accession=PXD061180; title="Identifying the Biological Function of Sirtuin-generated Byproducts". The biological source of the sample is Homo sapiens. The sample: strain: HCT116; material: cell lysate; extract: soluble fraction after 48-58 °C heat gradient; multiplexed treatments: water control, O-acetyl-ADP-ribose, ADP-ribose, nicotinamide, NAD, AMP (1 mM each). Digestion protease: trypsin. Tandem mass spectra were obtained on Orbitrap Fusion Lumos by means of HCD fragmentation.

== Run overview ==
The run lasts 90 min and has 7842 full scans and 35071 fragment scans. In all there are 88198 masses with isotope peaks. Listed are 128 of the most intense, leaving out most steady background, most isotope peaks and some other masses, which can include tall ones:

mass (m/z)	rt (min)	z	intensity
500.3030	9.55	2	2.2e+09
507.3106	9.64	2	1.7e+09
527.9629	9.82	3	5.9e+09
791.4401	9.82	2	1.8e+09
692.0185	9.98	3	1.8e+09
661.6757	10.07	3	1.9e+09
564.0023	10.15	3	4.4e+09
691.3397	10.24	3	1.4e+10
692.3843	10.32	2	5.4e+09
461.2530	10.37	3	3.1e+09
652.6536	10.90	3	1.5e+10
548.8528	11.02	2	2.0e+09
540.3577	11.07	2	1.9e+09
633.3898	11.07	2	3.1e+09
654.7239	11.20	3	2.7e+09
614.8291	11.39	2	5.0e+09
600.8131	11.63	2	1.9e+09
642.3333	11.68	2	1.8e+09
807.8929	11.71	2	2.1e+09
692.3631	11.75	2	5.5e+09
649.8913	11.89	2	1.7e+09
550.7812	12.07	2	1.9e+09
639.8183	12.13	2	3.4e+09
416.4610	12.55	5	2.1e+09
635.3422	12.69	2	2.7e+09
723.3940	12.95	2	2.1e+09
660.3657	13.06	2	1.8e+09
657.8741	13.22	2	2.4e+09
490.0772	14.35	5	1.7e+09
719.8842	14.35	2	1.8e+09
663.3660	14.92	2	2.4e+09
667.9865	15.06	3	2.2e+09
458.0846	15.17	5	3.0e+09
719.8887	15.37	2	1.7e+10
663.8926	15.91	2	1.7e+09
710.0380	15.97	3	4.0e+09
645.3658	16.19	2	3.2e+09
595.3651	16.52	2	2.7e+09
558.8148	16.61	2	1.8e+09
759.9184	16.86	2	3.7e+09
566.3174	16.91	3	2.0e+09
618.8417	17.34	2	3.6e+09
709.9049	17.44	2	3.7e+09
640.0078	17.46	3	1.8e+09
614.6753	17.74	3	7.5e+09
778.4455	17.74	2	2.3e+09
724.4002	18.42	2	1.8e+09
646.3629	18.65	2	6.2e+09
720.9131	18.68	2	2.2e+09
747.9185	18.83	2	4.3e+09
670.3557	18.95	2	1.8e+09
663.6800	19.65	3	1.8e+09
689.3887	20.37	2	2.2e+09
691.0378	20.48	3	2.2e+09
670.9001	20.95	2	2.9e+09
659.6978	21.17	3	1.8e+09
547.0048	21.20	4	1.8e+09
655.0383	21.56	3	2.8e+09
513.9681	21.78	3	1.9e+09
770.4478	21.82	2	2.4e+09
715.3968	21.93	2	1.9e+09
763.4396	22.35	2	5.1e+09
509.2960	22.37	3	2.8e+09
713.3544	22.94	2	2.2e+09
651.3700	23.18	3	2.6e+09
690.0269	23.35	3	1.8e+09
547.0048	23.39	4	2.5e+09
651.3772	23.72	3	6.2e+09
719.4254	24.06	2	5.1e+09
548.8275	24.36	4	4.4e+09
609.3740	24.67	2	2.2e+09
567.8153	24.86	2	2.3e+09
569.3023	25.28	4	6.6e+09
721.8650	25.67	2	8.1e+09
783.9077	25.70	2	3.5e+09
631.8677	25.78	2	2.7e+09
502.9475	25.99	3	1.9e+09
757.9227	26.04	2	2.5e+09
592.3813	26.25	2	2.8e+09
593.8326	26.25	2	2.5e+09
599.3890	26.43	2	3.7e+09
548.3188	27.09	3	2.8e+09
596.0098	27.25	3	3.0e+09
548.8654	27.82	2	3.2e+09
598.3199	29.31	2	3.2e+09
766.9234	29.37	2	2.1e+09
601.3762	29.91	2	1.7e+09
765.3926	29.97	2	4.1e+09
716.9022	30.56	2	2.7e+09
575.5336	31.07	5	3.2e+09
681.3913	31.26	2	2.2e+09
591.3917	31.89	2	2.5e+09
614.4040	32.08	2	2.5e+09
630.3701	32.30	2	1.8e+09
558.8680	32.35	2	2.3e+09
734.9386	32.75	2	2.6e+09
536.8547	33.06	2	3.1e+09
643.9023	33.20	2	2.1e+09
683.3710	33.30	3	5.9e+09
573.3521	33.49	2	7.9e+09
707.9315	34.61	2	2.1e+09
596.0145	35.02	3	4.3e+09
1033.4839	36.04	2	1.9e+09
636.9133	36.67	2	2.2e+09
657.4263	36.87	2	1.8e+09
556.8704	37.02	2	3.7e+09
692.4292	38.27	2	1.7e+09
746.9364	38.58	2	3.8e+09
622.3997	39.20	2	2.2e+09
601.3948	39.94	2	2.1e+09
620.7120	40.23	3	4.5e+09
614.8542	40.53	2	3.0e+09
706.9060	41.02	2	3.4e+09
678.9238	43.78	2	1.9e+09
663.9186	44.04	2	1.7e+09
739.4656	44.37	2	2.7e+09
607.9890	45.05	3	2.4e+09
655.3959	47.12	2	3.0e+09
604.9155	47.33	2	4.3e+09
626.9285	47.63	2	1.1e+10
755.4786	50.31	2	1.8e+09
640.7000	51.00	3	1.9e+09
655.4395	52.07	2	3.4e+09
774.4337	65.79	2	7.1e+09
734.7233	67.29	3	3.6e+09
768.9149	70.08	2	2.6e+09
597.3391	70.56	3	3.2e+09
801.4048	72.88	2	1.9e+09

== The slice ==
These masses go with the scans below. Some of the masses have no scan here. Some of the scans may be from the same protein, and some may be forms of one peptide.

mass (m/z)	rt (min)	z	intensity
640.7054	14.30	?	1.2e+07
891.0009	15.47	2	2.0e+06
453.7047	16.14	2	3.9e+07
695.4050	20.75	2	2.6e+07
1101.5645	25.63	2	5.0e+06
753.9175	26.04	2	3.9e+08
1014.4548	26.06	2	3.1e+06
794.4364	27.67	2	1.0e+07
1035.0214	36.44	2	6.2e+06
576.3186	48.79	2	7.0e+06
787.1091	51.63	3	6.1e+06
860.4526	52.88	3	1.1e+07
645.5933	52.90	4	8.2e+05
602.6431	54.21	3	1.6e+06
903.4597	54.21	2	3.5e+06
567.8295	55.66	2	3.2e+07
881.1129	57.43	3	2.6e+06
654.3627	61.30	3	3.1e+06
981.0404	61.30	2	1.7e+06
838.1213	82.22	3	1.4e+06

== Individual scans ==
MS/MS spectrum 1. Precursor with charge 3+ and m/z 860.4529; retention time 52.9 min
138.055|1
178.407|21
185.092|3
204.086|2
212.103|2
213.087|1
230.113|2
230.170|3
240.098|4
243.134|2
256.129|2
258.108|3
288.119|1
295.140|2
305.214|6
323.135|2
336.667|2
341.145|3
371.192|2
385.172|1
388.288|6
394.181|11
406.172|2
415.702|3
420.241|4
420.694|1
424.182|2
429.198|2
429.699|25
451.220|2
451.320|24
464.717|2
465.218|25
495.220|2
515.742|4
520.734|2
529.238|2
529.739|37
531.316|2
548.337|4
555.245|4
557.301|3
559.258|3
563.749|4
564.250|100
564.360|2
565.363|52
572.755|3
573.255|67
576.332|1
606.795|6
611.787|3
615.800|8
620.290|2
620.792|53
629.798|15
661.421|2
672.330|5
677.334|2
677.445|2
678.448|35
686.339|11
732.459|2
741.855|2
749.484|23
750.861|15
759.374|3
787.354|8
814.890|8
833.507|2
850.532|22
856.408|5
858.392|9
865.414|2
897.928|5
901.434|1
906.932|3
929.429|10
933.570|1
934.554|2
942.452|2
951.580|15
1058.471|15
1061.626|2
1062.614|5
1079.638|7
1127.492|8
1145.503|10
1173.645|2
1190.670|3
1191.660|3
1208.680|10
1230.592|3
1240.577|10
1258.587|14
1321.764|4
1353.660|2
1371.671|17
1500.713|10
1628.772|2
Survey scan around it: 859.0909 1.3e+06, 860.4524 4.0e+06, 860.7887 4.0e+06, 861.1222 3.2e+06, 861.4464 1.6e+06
Matches:
- [TMTpro]-DHDDAAESLIEQTTALNK[TMTpro], probability 99%
Labelled peaks:
451.320: y1+
565.363: y2+
678.448: y3+
749.484: y4+
850.532: y5+
951.580: y6+
1079.638: y7+
1208.680: y8+
1321.764: y9+
420.241: b1+
557.301: b2+
672.330: b3+
336.667: b3++
787.354: b4+
394.181: b4++
858.392: b5+
429.699: b5++
929.429: b6+
465.218: b6++
1058.471: b7+
529.739: b7++
1145.503: b8+
573.255: b8++
1258.587: b9+
629.798: b9++
1371.671: b10+
686.339: b10++
1500.713: b11+
750.861: b11++
1628.772: b12+
814.890: b12++
865.414: b13++
548.337: y2-NH3+
661.421: y3-NH3+
732.459: y4-NH3+
833.507: y5-NH3+
933.570: y6-H2O+
934.554: y6-NH3+
1061.626: y7-H2O+
1062.614: y7-NH3+
531.316: y7-H2O++
1190.670: y8-H2O+
1191.660: y8-NH3+
385.172: b4-H2O++
420.694: b5-H2O++
520.734: b7-H2O++
1127.492: b8-H2O+
564.250: b8-H2O++
1240.577: b9-H2O+
620.792: b9-H2O++
1353.660: b10-H2O+
677.334: b10-H2O++
741.855: b11-H2O++
856.408: b13-H2O++
906.932: b14-H2O++
942.452: b15-H2O++
901.434: a6+
1230.592: a9+
212.103: QT-H2O internal
230.113: QT internal
240.098: EQ-H2O internal
243.134: IE internal
258.108: EQ internal
288.119: AES internal
371.192: IEQ internal
305.214: intact tag

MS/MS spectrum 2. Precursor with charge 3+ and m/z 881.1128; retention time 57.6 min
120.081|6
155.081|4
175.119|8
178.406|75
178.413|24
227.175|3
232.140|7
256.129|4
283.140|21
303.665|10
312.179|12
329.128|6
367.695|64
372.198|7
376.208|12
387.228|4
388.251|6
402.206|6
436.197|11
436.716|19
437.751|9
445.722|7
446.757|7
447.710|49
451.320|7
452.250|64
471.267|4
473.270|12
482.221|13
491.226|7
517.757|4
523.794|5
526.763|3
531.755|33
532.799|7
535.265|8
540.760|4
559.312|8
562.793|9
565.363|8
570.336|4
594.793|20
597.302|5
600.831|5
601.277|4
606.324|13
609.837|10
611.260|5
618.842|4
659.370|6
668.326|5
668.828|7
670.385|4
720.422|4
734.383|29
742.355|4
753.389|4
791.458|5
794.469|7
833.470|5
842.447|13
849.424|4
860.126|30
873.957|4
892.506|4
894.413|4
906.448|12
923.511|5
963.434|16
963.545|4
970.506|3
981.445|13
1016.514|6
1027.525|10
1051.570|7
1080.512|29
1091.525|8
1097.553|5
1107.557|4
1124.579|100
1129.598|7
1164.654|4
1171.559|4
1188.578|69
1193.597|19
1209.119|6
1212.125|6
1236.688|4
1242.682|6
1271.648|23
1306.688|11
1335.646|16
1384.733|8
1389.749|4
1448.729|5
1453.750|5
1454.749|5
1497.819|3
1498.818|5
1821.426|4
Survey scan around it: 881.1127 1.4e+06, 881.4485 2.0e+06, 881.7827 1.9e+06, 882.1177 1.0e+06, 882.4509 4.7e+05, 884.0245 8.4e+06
Matches:
- [TMTpro]-M[Oxidation]PGQC[Carbamidomethyl]SVLLFPGQGSQVVGM[Oxidation]GR, probability 99%
Labelled peaks:
175.119: y1+
232.140: y2+
436.197: y4+
535.265: y5+
849.424: y8+
906.448: y9+
517.757: y10++
1091.525: y11+
1188.578: y12+
594.793: y12++
1335.646: y13+
668.326: y13++
1448.729: y14+
452.250: b1+
606.324: b3+
734.383: b4+
894.413: b5+
981.445: b6+
1080.512: b7+
1193.597: b8+
1306.688: b9+
1453.750: b10+
372.198: y4-CH4SO+
471.267: y5-CH4SO+
570.336: y6-CH4SO+
842.447: y9-CH4SO+
970.506: y10-CH4SO+
1027.525: y11-CH4SO+
1124.579: y12-CH4SO+
1171.559: y12-NH3+
562.793: y12-CH4SO++
1271.648: y13-CH4SO+
1384.733: y14-CH4SO+
1497.819: y15-CH4SO+
670.385: b4-CH4SO+
963.434: b6-H2O+
1016.514: b7-CH4SO+
1129.598: b8-CH4SO+
1242.682: b9-CH4SO+
1389.749: b10-CH4SO+
283.140: PGQ internal
120.081: Imm-F
668.828: y13++ iso1
1454.749: b10+ iso1
1498.818: y15-CH4SO+ iso1

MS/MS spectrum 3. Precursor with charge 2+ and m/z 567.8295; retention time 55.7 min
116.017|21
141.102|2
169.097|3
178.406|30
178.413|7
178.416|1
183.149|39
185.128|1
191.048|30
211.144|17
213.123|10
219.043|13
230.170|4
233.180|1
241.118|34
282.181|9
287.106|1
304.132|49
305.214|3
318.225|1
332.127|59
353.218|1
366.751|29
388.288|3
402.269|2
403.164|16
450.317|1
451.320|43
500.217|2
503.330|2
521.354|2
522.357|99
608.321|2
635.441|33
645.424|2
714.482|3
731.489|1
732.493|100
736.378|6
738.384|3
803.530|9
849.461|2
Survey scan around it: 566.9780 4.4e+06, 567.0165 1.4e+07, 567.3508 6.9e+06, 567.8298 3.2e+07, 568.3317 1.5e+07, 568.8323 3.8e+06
Matches:
- [Acetyl]-M[Oxidation]AAAPALK[TMTpro], probability 90%
- [Acetyl]-M[Oxidation]AAAPLAK[TMTpro], probability 10%
These differ by one swap of neighbours.
Labelled peaks (first sequence):
451.320: y1+
635.441: y3+
732.493: y4+
366.751: y4++
803.530: y5+
402.269: y5++
332.127: b3+
403.164: b4+
500.217: b5+
714.482: y4-H2O+
304.132: a3+
141.102: AP-CO internal
169.097: AP internal
185.128: AL internal
282.181: PAL internal
353.218: APAL internal
305.214: intact tag

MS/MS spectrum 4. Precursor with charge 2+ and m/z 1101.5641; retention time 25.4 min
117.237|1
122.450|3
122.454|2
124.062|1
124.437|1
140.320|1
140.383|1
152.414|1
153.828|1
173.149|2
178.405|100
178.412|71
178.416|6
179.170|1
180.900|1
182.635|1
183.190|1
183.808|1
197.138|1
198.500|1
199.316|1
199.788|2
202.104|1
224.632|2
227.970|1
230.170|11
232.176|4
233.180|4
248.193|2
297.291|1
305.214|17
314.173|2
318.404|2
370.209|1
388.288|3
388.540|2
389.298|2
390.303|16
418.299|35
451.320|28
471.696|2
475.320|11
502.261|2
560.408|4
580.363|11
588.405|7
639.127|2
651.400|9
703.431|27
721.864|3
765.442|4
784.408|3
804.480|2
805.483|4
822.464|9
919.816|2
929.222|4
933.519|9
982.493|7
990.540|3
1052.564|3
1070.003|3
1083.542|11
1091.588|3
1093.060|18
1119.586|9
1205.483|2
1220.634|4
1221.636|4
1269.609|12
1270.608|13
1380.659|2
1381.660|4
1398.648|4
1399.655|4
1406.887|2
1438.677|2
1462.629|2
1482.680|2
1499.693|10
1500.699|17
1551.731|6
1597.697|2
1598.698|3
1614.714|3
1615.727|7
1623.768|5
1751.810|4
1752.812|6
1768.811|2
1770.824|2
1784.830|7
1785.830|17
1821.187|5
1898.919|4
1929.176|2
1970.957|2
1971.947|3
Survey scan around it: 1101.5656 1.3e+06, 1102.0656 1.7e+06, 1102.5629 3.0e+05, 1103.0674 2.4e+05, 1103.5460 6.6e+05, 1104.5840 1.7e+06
Matches:
- [TMTpro]-IGLDTEGETC[Carbamidomethyl]GNAEK[TMTpro], probability 99%
Labelled peaks:
451.320: y1+
580.363: y2+
651.400: y3+
765.442: y4+
822.464: y5+
982.493: y6+
1083.542: y7+
1269.609: y9+
1398.648: y10+
1499.693: y11+
1614.714: y12+
1784.830: y14+
418.299: b1+
475.320: b2+
588.405: b3+
703.431: b4+
804.480: b5+
933.519: b6+
990.540: b7+
1119.586: b8+
1220.634: b9+
1380.659: b10+
1551.731: b12+
1751.810: b14+
1482.680: y11-NH3+
1597.697: y12-NH3+
390.303: a1+
560.408: a3+
1091.588: a8+
1093.060: parent-NH3++
305.214: intact tag
1221.636: b9+ iso1
1270.608: y9+ iso1
1399.655: y10+ iso1
1500.699: y11+ iso1
1598.698: y12-NH3+ iso1
1752.812: b14+ iso1

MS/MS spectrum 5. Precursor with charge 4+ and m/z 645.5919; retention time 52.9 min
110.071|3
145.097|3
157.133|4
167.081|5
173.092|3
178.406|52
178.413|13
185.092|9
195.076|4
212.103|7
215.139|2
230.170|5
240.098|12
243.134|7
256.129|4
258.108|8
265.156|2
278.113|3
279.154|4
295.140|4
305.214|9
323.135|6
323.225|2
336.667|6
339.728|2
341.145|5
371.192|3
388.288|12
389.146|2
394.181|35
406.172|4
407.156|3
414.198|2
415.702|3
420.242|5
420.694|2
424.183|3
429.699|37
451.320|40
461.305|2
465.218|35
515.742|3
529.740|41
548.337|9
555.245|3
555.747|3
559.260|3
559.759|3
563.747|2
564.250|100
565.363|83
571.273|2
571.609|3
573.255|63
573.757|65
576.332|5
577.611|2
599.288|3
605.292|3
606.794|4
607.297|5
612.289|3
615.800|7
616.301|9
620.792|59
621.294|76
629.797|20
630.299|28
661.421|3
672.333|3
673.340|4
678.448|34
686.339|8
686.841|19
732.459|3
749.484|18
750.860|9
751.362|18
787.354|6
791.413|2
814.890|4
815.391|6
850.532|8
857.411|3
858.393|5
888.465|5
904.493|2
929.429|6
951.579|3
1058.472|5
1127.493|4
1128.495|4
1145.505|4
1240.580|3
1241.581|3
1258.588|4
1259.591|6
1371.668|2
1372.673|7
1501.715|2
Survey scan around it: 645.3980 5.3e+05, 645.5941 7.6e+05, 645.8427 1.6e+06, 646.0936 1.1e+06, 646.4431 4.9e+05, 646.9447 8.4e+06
Same neutral mass as scan 1, at another charge and at about the same time. Recurring here: scan 1's b11++, b12++, y1+, y2+, y3+, y4+, y5+ and y6+.
Matches:
- [TMTpro]-DHDDAAESLIEQTTALNK[TMTpro], probability 99%
Labelled peaks:
451.320: y1+
565.363: y2+
678.448: y3+
339.728: y3++
749.484: y4+
850.532: y5+
951.579: y6+
420.242: b1+
279.154: b2++
672.333: b3+
336.667: b3++
787.354: b4+
394.181: b4++
858.393: b5+
429.699: b5++
929.429: b6+
465.218: b6++
1058.472: b7+
529.740: b7++
1145.505: b8+
573.255: b8++
1258.588: b9+
629.797: b9++
1371.668: b10+
686.339: b10++
750.860: b11++
814.890: b12++
548.337: y2-NH3+
661.421: y3-NH3+
732.459: y4-NH3+
420.694: b5-H2O++
1127.493: b8-H2O+
564.250: b8-H2O++
1240.580: b9-H2O+
620.792: b9-H2O++
145.097: TA-CO internal
173.092: TA internal
215.139: IE-CO internal
240.098: EQ-H2O internal
243.134: IE internal
258.108: EQ internal
371.192: IEQ internal
110.071: Imm-H
305.214: intact tag
573.757: b8++ iso1
621.294: b9-H2O++ iso1
630.299: b9++ iso1
815.391: b12++ iso1
1128.495: b8-H2O+ iso1
1241.581: b9-H2O+ iso1
1259.591: b9+ iso1

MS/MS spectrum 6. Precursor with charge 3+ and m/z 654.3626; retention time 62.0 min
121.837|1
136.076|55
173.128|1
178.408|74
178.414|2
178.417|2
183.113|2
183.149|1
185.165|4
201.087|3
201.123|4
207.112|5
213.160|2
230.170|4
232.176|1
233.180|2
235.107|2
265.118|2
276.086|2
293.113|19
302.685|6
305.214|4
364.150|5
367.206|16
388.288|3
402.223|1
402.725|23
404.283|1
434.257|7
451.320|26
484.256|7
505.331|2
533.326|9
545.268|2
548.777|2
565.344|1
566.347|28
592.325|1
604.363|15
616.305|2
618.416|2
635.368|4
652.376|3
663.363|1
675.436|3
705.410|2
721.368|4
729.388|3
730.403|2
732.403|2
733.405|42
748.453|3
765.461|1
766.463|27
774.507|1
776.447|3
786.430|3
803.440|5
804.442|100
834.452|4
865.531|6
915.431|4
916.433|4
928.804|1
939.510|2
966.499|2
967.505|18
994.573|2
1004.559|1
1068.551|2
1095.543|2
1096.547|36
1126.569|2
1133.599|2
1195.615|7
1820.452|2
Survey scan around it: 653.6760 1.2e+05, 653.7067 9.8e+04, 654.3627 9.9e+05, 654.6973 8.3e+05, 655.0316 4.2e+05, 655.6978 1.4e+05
Matches:
- [TMTpro]-EVAEAYEVLSDK[TMTpro], probability 99%
Labelled peaks:
451.320: y1+
566.347: y2+
766.463: y4+
865.531: y5+
994.573: y6+
434.257: b1+
533.326: b2+
604.363: b3+
733.405: b4+
804.442: b5+
967.505: b6+
1096.547: b7+
1195.615: b8+
635.368: y3-H2O+
748.453: y4-H2O+
786.430: b5-H2O+
505.331: a2+
705.410: a4+
776.447: a5+
939.510: a6+
1068.551: a7+
173.128: LS-CO internal
183.113: LS-H2O internal
185.165: VL-CO internal
201.087: AE internal
201.123: LS internal
207.112: AY-CO internal
213.160: VL internal
235.107: AY internal
265.118: YE-CO internal
293.113: YE internal
364.150: EAY internal
136.076: Imm-Y
305.214: intact tag

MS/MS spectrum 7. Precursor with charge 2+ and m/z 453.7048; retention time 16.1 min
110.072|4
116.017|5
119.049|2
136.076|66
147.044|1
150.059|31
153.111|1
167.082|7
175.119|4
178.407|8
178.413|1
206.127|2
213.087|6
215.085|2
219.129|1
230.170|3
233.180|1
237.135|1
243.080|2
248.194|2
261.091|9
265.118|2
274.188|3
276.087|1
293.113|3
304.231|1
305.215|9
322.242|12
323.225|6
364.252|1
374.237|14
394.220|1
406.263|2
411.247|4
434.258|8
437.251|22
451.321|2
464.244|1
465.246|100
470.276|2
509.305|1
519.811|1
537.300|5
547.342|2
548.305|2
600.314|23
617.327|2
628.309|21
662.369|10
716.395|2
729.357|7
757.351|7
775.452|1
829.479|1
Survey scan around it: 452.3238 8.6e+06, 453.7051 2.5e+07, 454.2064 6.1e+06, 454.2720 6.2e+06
Matches: no confident match

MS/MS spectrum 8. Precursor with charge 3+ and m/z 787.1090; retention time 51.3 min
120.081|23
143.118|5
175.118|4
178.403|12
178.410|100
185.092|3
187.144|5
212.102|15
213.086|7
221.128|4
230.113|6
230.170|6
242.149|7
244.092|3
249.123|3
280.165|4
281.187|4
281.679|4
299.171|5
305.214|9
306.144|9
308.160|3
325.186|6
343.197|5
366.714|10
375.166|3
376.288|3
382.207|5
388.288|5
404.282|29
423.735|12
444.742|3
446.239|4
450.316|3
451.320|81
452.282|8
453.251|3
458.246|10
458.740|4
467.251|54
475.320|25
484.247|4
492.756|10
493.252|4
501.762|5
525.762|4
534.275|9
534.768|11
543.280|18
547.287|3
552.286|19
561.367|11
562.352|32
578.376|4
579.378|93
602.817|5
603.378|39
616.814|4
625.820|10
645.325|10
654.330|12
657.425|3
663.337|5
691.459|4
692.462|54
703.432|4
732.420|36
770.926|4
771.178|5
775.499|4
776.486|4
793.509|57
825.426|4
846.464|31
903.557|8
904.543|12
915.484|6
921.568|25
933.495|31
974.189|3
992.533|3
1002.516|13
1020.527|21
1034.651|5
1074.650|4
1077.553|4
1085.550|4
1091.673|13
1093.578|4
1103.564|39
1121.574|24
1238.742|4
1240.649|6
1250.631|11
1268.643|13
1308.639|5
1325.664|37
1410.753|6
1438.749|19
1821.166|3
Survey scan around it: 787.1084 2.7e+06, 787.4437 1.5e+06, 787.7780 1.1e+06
Matches:
- [TMTpro]-VAQENSSTFGLQTLQK[TMTpro], probability 99%
Labelled peaks:
451.320: y1+
579.378: y2+
692.462: y3+
793.509: y4+
921.568: y5+
1034.651: y6+
1091.673: y7+
1238.742: y8+
404.282: b1+
475.320: b2+
603.378: b3+
732.420: b4+
846.464: b5+
933.495: b6+
1020.527: b7+
1121.574: b8+
1268.643: b9+
1325.664: b10+
1438.749: b11+
561.367: y2-H2O+
562.352: y2-NH3+
281.679: y2-NH3++
775.499: y4-H2O+
776.486: y4-NH3+
903.557: y5-H2O+
904.543: y5-NH3+
452.282: y5-H2O++
1074.650: y7-NH3+
915.484: b6-H2O+
1002.516: b7-H2O+
1103.564: b8-H2O+
1250.631: b9-H2O+
1308.639: b10-NH3+
376.288: a1+
992.533: a7+
1093.578: a8+
1240.649: a9+
1410.753: a11+
212.102: QT-H2O internal
221.128: TF-CO internal
230.113: QT internal
242.149: LQ internal
244.092: EN internal
249.123: TF internal
299.171: GLQ internal
306.144: TFG internal
325.186: LQT-H2O internal
343.197: LQT internal
446.239: FGLQ internal
120.081: Imm-F
305.214: intact tag

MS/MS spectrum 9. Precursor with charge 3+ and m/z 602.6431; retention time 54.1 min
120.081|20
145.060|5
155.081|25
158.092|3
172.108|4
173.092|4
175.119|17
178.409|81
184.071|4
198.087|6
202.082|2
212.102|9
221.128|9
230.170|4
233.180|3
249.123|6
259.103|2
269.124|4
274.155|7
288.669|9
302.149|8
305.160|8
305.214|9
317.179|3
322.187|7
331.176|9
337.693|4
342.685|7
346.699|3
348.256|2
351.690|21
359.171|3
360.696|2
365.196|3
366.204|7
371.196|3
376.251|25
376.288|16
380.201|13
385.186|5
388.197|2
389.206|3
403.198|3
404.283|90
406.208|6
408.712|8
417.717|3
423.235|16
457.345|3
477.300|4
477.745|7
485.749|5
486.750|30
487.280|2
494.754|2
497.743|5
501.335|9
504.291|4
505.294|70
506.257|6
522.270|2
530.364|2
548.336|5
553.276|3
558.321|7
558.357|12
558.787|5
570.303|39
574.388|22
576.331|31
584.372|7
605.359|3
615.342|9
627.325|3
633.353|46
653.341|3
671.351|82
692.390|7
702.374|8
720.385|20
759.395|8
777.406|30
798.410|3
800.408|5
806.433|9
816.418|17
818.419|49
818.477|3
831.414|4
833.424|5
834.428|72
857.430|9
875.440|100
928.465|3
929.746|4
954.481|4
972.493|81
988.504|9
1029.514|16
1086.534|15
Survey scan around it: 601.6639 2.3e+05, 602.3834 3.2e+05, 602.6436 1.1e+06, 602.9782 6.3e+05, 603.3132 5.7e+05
Matches:
- [TMTpro]-AEAGSGGPGFTFTFR, probability 99%
Labelled peaks:
175.119: y1+
322.187: y2+
423.235: y3+
570.303: y4+
671.351: y5+
818.419: y6+
875.440: y7+
972.493: y8+
486.750: y8++
1029.514: y9+
1086.534: y10+
376.251: b1+
505.294: b2+
576.331: b3+
633.353: b4+
720.385: b5+
777.406: b6+
834.428: b7+
988.504: b9+
158.092: y1-NH3+
305.160: y2-NH3+
406.208: y3-NH3+
553.276: y4-NH3+
653.341: y5-H2O+
800.408: y6-H2O+
857.430: y7-H2O+
954.481: y8-H2O+
477.745: y8-H2O++
506.257: y9-H2O++
487.280: b2-H2O+
558.321: b3-H2O+
615.342: b4-H2O+
702.374: b5-H2O+
759.395: b6-H2O+
816.418: b7-H2O+
348.256: a1+
477.300: a2+
548.336: a3+
605.359: a4+
692.390: a5+
806.433: a7+
145.060: GS internal
155.081: GP internal
184.071: GSG-H2O internal
202.082: GSG internal
212.102: GGP internal
221.128: FT-CO internal
249.123: FT internal
259.103: GSGG internal
269.124: GGPG internal
302.149: PGF internal
359.171: GPGF internal
403.198: PGFT internal
120.081: Imm-F
305.214: intact tag

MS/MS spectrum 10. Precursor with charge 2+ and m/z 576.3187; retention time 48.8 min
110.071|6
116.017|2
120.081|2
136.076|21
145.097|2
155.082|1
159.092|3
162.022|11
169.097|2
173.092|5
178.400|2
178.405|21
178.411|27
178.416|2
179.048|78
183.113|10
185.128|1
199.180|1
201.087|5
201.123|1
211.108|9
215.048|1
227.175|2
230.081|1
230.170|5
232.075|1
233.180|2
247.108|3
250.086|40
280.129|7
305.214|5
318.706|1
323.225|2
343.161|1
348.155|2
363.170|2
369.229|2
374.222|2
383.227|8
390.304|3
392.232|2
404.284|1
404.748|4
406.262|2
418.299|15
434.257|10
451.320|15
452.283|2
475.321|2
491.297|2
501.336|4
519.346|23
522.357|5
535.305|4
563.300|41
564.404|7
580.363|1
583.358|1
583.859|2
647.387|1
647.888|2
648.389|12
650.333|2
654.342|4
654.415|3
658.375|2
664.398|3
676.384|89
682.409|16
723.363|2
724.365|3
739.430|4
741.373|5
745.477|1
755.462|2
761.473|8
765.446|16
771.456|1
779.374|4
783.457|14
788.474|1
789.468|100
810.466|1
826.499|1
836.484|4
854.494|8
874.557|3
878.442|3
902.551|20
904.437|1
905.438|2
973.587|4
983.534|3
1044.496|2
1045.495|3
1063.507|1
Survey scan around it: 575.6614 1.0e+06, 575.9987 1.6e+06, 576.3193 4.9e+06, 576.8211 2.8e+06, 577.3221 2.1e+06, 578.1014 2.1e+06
Matches:
- [TMTpro]-EEILLAC[Carbamidomethyl], probability 98%
Labelled peaks:
179.048: y1+
250.086: y2+
363.170: y3+
434.257: b1+
563.300: b2+
676.384: b3+
789.468: b4+
902.551: b5+
973.587: b6+
232.075: y2-H2O+
658.375: b3-H2O+
771.456: b4-H2O+
406.262: a1+
535.305: a2+
648.389: a3+
761.473: a4+
874.557: a5+
185.128: LA internal
199.180: IL-CO internal
227.175: IL internal
305.214: intact tag

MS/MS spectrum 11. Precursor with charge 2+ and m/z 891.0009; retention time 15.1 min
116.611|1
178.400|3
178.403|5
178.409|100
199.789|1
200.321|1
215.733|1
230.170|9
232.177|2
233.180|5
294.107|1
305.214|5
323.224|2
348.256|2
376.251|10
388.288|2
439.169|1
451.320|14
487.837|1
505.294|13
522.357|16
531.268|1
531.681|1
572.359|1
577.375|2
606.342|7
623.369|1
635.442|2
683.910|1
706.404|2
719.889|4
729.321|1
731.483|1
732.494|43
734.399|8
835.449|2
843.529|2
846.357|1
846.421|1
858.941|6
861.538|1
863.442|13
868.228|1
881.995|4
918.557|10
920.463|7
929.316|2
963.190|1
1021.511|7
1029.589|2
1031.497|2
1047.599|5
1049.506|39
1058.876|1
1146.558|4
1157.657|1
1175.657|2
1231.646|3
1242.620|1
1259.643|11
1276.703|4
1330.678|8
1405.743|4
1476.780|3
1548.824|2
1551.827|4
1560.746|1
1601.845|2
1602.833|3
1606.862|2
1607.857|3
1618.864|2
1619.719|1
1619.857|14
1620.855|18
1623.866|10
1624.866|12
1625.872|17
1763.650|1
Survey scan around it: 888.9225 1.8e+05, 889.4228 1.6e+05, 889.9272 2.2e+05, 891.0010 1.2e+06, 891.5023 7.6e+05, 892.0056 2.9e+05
Matches:
- [TMTpro]-AETQEGEPIAK[TMTpro], probability 99%
Labelled peaks:
451.320: y1+
522.357: y2+
635.442: y3+
732.494: y4+
861.538: y5+
918.557: y6+
1047.599: y7+
1175.657: y8+
1276.703: y9+
1405.743: y10+
376.251: b1+
505.294: b2+
606.342: b3+
734.399: b4+
863.442: b5+
920.463: b6+
1049.506: b7+
1146.558: b8+
1259.643: b9+
1330.678: b10+
843.529: y5-H2O+
1029.589: y7-H2O+
1157.657: y8-H2O+
846.421: b5-NH3+
1031.497: b7-H2O+
1242.620: b9-NH3+
348.256: a1+
706.404: a4+
835.449: a5+
1021.511: a7+
1231.646: a9+
881.995: parent-H2O++
305.214: intact tag

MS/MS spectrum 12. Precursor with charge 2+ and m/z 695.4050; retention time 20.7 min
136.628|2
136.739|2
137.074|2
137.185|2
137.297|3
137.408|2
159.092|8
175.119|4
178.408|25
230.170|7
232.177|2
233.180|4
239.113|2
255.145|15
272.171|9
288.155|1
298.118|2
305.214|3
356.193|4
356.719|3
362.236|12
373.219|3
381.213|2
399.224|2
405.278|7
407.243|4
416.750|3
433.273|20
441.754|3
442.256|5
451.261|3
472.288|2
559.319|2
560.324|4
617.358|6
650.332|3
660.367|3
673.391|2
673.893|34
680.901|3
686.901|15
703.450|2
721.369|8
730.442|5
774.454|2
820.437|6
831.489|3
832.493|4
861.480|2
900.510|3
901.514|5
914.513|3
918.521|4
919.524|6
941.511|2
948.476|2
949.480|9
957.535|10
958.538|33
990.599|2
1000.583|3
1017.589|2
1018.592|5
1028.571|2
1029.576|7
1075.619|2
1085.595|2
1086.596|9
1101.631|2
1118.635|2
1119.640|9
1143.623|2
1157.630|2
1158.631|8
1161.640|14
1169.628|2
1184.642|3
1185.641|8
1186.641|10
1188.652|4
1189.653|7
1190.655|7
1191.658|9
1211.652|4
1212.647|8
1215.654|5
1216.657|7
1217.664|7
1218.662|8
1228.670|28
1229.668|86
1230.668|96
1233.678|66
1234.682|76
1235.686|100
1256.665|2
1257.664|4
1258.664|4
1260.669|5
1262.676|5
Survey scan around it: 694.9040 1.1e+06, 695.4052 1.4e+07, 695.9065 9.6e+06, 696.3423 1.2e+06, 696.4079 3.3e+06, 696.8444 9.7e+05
Matches:
- [TMTpro]-GAPSITSVTPR, probability 90%
Labelled peaks:
175.119: y1+
272.171: y2+
373.219: y3+
472.288: y4+
559.319: y5+
660.367: y6+
957.535: y9+
1028.571: y10+
362.236: b1+
433.273: b2+
617.358: b4+
730.442: b5+
831.489: b6+
918.521: b7+
1017.589: b8+
1118.635: b9+
255.145: y2-NH3+
356.193: y3-NH3+
900.510: b7-H2O+
405.278: a2+
305.214: intact tag

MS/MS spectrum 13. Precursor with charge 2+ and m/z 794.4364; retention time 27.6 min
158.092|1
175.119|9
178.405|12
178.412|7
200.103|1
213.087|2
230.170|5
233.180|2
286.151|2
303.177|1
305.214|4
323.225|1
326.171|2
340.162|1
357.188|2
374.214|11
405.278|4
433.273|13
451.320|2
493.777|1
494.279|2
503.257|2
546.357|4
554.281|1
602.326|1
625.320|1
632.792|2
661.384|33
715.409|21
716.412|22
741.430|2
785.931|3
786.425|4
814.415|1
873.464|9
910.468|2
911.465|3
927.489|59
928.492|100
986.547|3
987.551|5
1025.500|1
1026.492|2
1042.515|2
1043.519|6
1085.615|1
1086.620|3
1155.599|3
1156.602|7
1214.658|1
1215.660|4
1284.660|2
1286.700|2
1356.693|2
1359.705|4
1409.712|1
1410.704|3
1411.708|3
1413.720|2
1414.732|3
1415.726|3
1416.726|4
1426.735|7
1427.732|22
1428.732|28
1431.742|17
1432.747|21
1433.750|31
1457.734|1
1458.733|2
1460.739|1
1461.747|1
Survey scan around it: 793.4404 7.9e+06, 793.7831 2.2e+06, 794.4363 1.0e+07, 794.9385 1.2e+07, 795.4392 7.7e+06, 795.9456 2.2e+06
Matches:
- [TMTpro]-QLDPDLVEAQR, probability 99%
Labelled peaks:
175.119: y1+
303.177: y2+
374.214: y3+
503.257: y4+
602.326: y5+
715.409: y6+
927.489: y8+
1042.515: y9+
1155.599: y10+
433.273: b1+
546.357: b2+
661.384: b3+
873.464: b5+
986.547: b6+
1085.615: b7+
1214.658: b8+
158.092: y1-NH3+
286.151: y2-NH3+
357.188: y3-NH3+
910.468: y8-NH3+
405.278: a1+
326.171: LDP internal
554.281: PDLVE internal
625.320: PDLVEA internal
305.214: intact tag
911.465: y8-NH3+ iso1

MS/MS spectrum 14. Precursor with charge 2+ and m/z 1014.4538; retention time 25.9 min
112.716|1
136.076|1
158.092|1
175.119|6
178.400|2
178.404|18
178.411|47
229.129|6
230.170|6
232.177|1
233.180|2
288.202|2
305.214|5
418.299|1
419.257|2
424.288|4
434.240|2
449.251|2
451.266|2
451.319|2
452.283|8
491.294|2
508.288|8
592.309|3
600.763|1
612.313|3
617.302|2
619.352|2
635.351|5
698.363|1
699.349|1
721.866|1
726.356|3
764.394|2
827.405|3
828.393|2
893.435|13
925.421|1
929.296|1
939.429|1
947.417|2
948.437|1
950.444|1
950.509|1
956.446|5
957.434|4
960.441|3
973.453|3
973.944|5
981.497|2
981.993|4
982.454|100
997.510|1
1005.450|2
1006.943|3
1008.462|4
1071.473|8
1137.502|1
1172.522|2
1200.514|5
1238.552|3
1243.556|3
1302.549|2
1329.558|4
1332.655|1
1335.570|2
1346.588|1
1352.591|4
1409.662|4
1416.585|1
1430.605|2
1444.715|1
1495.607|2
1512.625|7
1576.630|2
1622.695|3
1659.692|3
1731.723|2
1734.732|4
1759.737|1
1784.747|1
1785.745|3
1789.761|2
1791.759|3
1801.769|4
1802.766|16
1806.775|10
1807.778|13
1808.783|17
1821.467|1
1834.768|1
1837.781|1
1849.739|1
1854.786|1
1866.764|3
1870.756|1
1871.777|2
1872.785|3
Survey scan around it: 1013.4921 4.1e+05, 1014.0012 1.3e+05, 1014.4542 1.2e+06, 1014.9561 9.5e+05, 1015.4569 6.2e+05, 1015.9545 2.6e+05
Matches:
- [TMTpro]-FC[Carbamidomethyl]NTEDEETM[Oxidation]YLR, probability 99%
Labelled peaks:
175.119: y1+
288.202: y2+
451.266: y3+
699.349: y5+
828.393: y6+
957.434: y7+
1302.549: y10+
1416.585: y11+
1576.630: y12+
452.283: b1+
612.313: b2+
726.356: b3+
827.405: b4+
956.446: b5+
1071.473: b6+
1200.514: b7+
1329.558: b8+
1430.605: b9+
158.092: y1-NH3+
434.240: y3-NH3+
635.351: y5-CH4SO+
764.394: y6-CH4SO+
893.435: y7-CH4SO+
1008.462: y8-CH4SO+
1137.502: y9-CH4SO+
1238.552: y10-CH4SO+
1352.591: y11-CH4SO+
1512.625: y12-CH4SO+
939.429: b5-NH3+
424.288: a1+
698.363: a3+
1172.522: a7+
982.454: parent-CH4SO++
1005.450: parent-H2O++
136.076: Imm-Y
305.214: intact tag

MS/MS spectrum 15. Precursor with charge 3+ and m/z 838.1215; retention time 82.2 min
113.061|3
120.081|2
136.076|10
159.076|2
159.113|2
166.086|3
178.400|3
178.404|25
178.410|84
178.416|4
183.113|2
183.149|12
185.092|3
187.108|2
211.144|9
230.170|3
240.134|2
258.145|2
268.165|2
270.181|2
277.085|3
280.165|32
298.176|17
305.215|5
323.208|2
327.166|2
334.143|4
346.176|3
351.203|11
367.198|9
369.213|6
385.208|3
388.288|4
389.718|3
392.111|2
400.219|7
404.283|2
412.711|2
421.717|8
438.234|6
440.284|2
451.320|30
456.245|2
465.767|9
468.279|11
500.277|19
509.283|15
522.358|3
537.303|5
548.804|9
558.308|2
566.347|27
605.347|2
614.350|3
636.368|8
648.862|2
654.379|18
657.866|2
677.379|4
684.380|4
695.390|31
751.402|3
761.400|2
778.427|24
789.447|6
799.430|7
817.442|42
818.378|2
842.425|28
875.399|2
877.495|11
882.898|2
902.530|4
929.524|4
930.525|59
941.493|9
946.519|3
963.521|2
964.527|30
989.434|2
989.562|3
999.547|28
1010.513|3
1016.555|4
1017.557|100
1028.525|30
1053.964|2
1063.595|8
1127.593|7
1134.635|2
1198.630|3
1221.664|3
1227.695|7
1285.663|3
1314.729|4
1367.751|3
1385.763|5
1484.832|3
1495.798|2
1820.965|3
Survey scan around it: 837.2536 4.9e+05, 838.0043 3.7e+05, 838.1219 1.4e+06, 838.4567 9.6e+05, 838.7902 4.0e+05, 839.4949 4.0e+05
Matches:
- [TMTpro]-YVSYISPLSAVSVM[Oxidation]EDK[TMTpro], probability 99%
Labelled peaks:
451.320: y1+
566.347: y2+
695.390: y3+
842.425: y4+
421.717: y4++
941.493: y5+
1028.525: y6+
1127.593: y7+
1198.630: y8+
1285.663: y9+
1495.798: y11+
468.279: b1+
654.379: b3+
817.442: b4+
930.525: b5+
1017.557: b6+
1227.695: b8+
1314.729: b9+
1385.763: b10+
1484.832: b11+
677.379: y3-H2O+
778.427: y4-CH4SO+
389.718: y4-CH4SO++
412.711: y4-H2O++
877.495: y5-CH4SO+
964.527: y6-CH4SO+
1010.513: y6-H2O+
1063.595: y7-CH4SO+
1134.635: y8-CH4SO+
1221.664: y9-CH4SO+
636.368: b3-H2O+
799.430: b4-H2O+
999.547: b6-H2O+
1367.751: b10-H2O+
440.284: a1+
789.447: a4+
902.530: a5+
989.562: a6+
159.076: SA internal
159.113: VS-CO internal
183.149: PL-CO internal
185.092: SP internal
187.108: VS internal
211.144: PL internal
240.134: SAV-H2O internal
258.145: SAV internal
277.085: M[Oxidation]E internal
280.165: ISP-H2O internal
298.176: ISP internal
334.143: SVM[Oxidation] internal
369.213: PLSA internal
385.208: SPLS internal
392.111: M[Oxidation]ED internal
136.076: Imm-Y
305.215: intact tag

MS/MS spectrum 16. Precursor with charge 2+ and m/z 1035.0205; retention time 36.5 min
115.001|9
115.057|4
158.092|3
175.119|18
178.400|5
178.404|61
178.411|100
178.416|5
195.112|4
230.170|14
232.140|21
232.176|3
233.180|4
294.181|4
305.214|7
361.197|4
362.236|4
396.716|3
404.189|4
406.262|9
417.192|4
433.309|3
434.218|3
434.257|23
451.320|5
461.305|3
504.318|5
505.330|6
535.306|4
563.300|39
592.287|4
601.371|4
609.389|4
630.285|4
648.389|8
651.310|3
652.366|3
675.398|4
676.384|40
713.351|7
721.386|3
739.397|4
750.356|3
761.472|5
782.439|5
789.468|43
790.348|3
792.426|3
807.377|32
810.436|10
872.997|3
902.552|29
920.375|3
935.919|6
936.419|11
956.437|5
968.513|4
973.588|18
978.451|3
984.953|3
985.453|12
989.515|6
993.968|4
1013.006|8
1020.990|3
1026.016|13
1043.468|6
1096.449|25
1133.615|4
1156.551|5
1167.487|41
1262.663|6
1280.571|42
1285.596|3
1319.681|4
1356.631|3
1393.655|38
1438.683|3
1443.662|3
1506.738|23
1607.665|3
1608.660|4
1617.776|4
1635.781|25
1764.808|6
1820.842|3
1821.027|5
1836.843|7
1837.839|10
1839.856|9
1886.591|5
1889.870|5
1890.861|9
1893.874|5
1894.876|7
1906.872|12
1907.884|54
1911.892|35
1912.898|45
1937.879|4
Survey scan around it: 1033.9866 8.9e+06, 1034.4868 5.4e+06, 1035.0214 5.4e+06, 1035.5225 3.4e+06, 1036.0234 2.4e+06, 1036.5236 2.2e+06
Relative to scan 10, this peptide measures about 917.40 Da heavier. The peaks in common include that scan's b1+, b2+, b3+, b4+, b5+ and b6+. Moved by the same mass: that scan's y1+ to 1096.449 (y10+ here), y2+ to 1167.487 (y11+ here), y3+ to 1280.571 (y12+ here).
Matches:
- [TMTpro]-EEILLAC[Carbamidomethyl]EGGTGTC[Carbamidomethyl]VR, probability 99%
Labelled peaks:
175.119: y1+
434.218: y3+
592.287: y5+
750.356: y7+
807.377: y8+
404.189: y8++
936.419: y9+
1096.449: y10+
1167.487: y11+
1280.571: y12+
1393.655: y13+
1506.738: y14+
1635.781: y15+
434.257: b1+
563.300: b2+
676.384: b3+
789.468: b4+
902.552: b5+
973.588: b6+
1133.615: b7+
1262.663: b8+
1319.681: b9+
158.092: y1-NH3+
417.192: y3-NH3+
790.348: y8-NH3+
1617.776: y15-H2O+
406.262: a1+
535.306: a2+
648.389: a3+
761.472: a4+
1026.016: parent-H2O++
305.214: intact tag

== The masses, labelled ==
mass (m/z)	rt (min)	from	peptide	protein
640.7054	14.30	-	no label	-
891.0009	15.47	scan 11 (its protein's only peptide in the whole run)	[TMTpro]-AETQEGEPIAK[TMTpro]	PPIE (rests on one peptide)
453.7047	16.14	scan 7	no label	-
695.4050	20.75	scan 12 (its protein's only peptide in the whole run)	[TMTpro]-GAPSITSVTPR	TANK (rests on one peptide)
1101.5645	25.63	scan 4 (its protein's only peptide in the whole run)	[TMTpro]-IGLDTEGETC[Carbamidomethyl]GNAEK[TMTpro]	Mgu (rests on one peptide)
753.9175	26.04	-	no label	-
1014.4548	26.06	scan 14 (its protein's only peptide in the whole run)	[TMTpro]-FC[Carbamidomethyl]NTEDEETM[Oxidation]YLR	STEEP1 (rests on one peptide)
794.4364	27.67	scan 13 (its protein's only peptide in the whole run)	[TMTpro]-QLDPDLVEAQR	VCPIP1 (rests on one peptide)
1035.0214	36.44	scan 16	[TMTpro]-EEILLAC[Carbamidomethyl]EGGTGTC[Carbamidomethyl]VR	ADISSP
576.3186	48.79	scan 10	[TMTpro]-EEILLAC[Carbamidomethyl]	ADISSP
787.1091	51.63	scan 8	[TMTpro]-VAQENSSTFGLQTLQK[TMTpro]	JMJD1C
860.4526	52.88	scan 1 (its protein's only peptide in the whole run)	[TMTpro]-DHDDAAESLIEQTTALNK[TMTpro]	FGFR1OP2 (rests on one peptide)
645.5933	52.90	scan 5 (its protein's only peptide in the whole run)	[TMTpro]-DHDDAAESLIEQTTALNK[TMTpro]	FGFR1OP2 (rests on one peptide)
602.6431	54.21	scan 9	[TMTpro]-AEAGSGGPGFTFTFR	DNAJB2
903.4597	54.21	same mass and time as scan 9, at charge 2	[TMTpro]-AEAGSGGPGFTFTFR	DNAJB2
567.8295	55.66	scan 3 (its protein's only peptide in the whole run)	[Acetyl]-M[Oxidation]AAAPALK[TMTpro]	MAN2C1 (rests on one peptide)
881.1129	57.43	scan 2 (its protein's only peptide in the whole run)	[TMTpro]-M[Oxidation]PGQC[Carbamidomethyl]SVLLFPGQGSQVVGM[Oxidation]GR	MCAT (rests on one peptide)
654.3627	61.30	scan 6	[TMTpro]-EVAEAYEVLSDK[TMTpro]	DNAJB2
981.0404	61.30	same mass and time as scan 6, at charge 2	[TMTpro]-EVAEAYEVLSDK[TMTpro]	DNAJB2
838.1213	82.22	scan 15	[TMTpro]-YVSYISPLSAVSVM[Oxidation]EDK[TMTpro]	JMJD1C

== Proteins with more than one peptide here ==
- Scans 6 and 9: 2 peptides of DnaJ homolog subfamily B member 2 (DNAJB2, P25686). These scans cover residues 48-59 and 83-97 of its 324 residues.
- Scans 8 and 15: 2 peptides of Probable JmjC domain-containing histone demethylation protein 2C (JMJD1C, Q15652). These scans cover residues 521-536 and 596-612 of its 2540 residues.
- Scans 10 and 16: 2 peptides of Adipose-secreted signaling protein (ADISSP, Q9GZN8). These scans cover residues 118-133 of its 174 residues.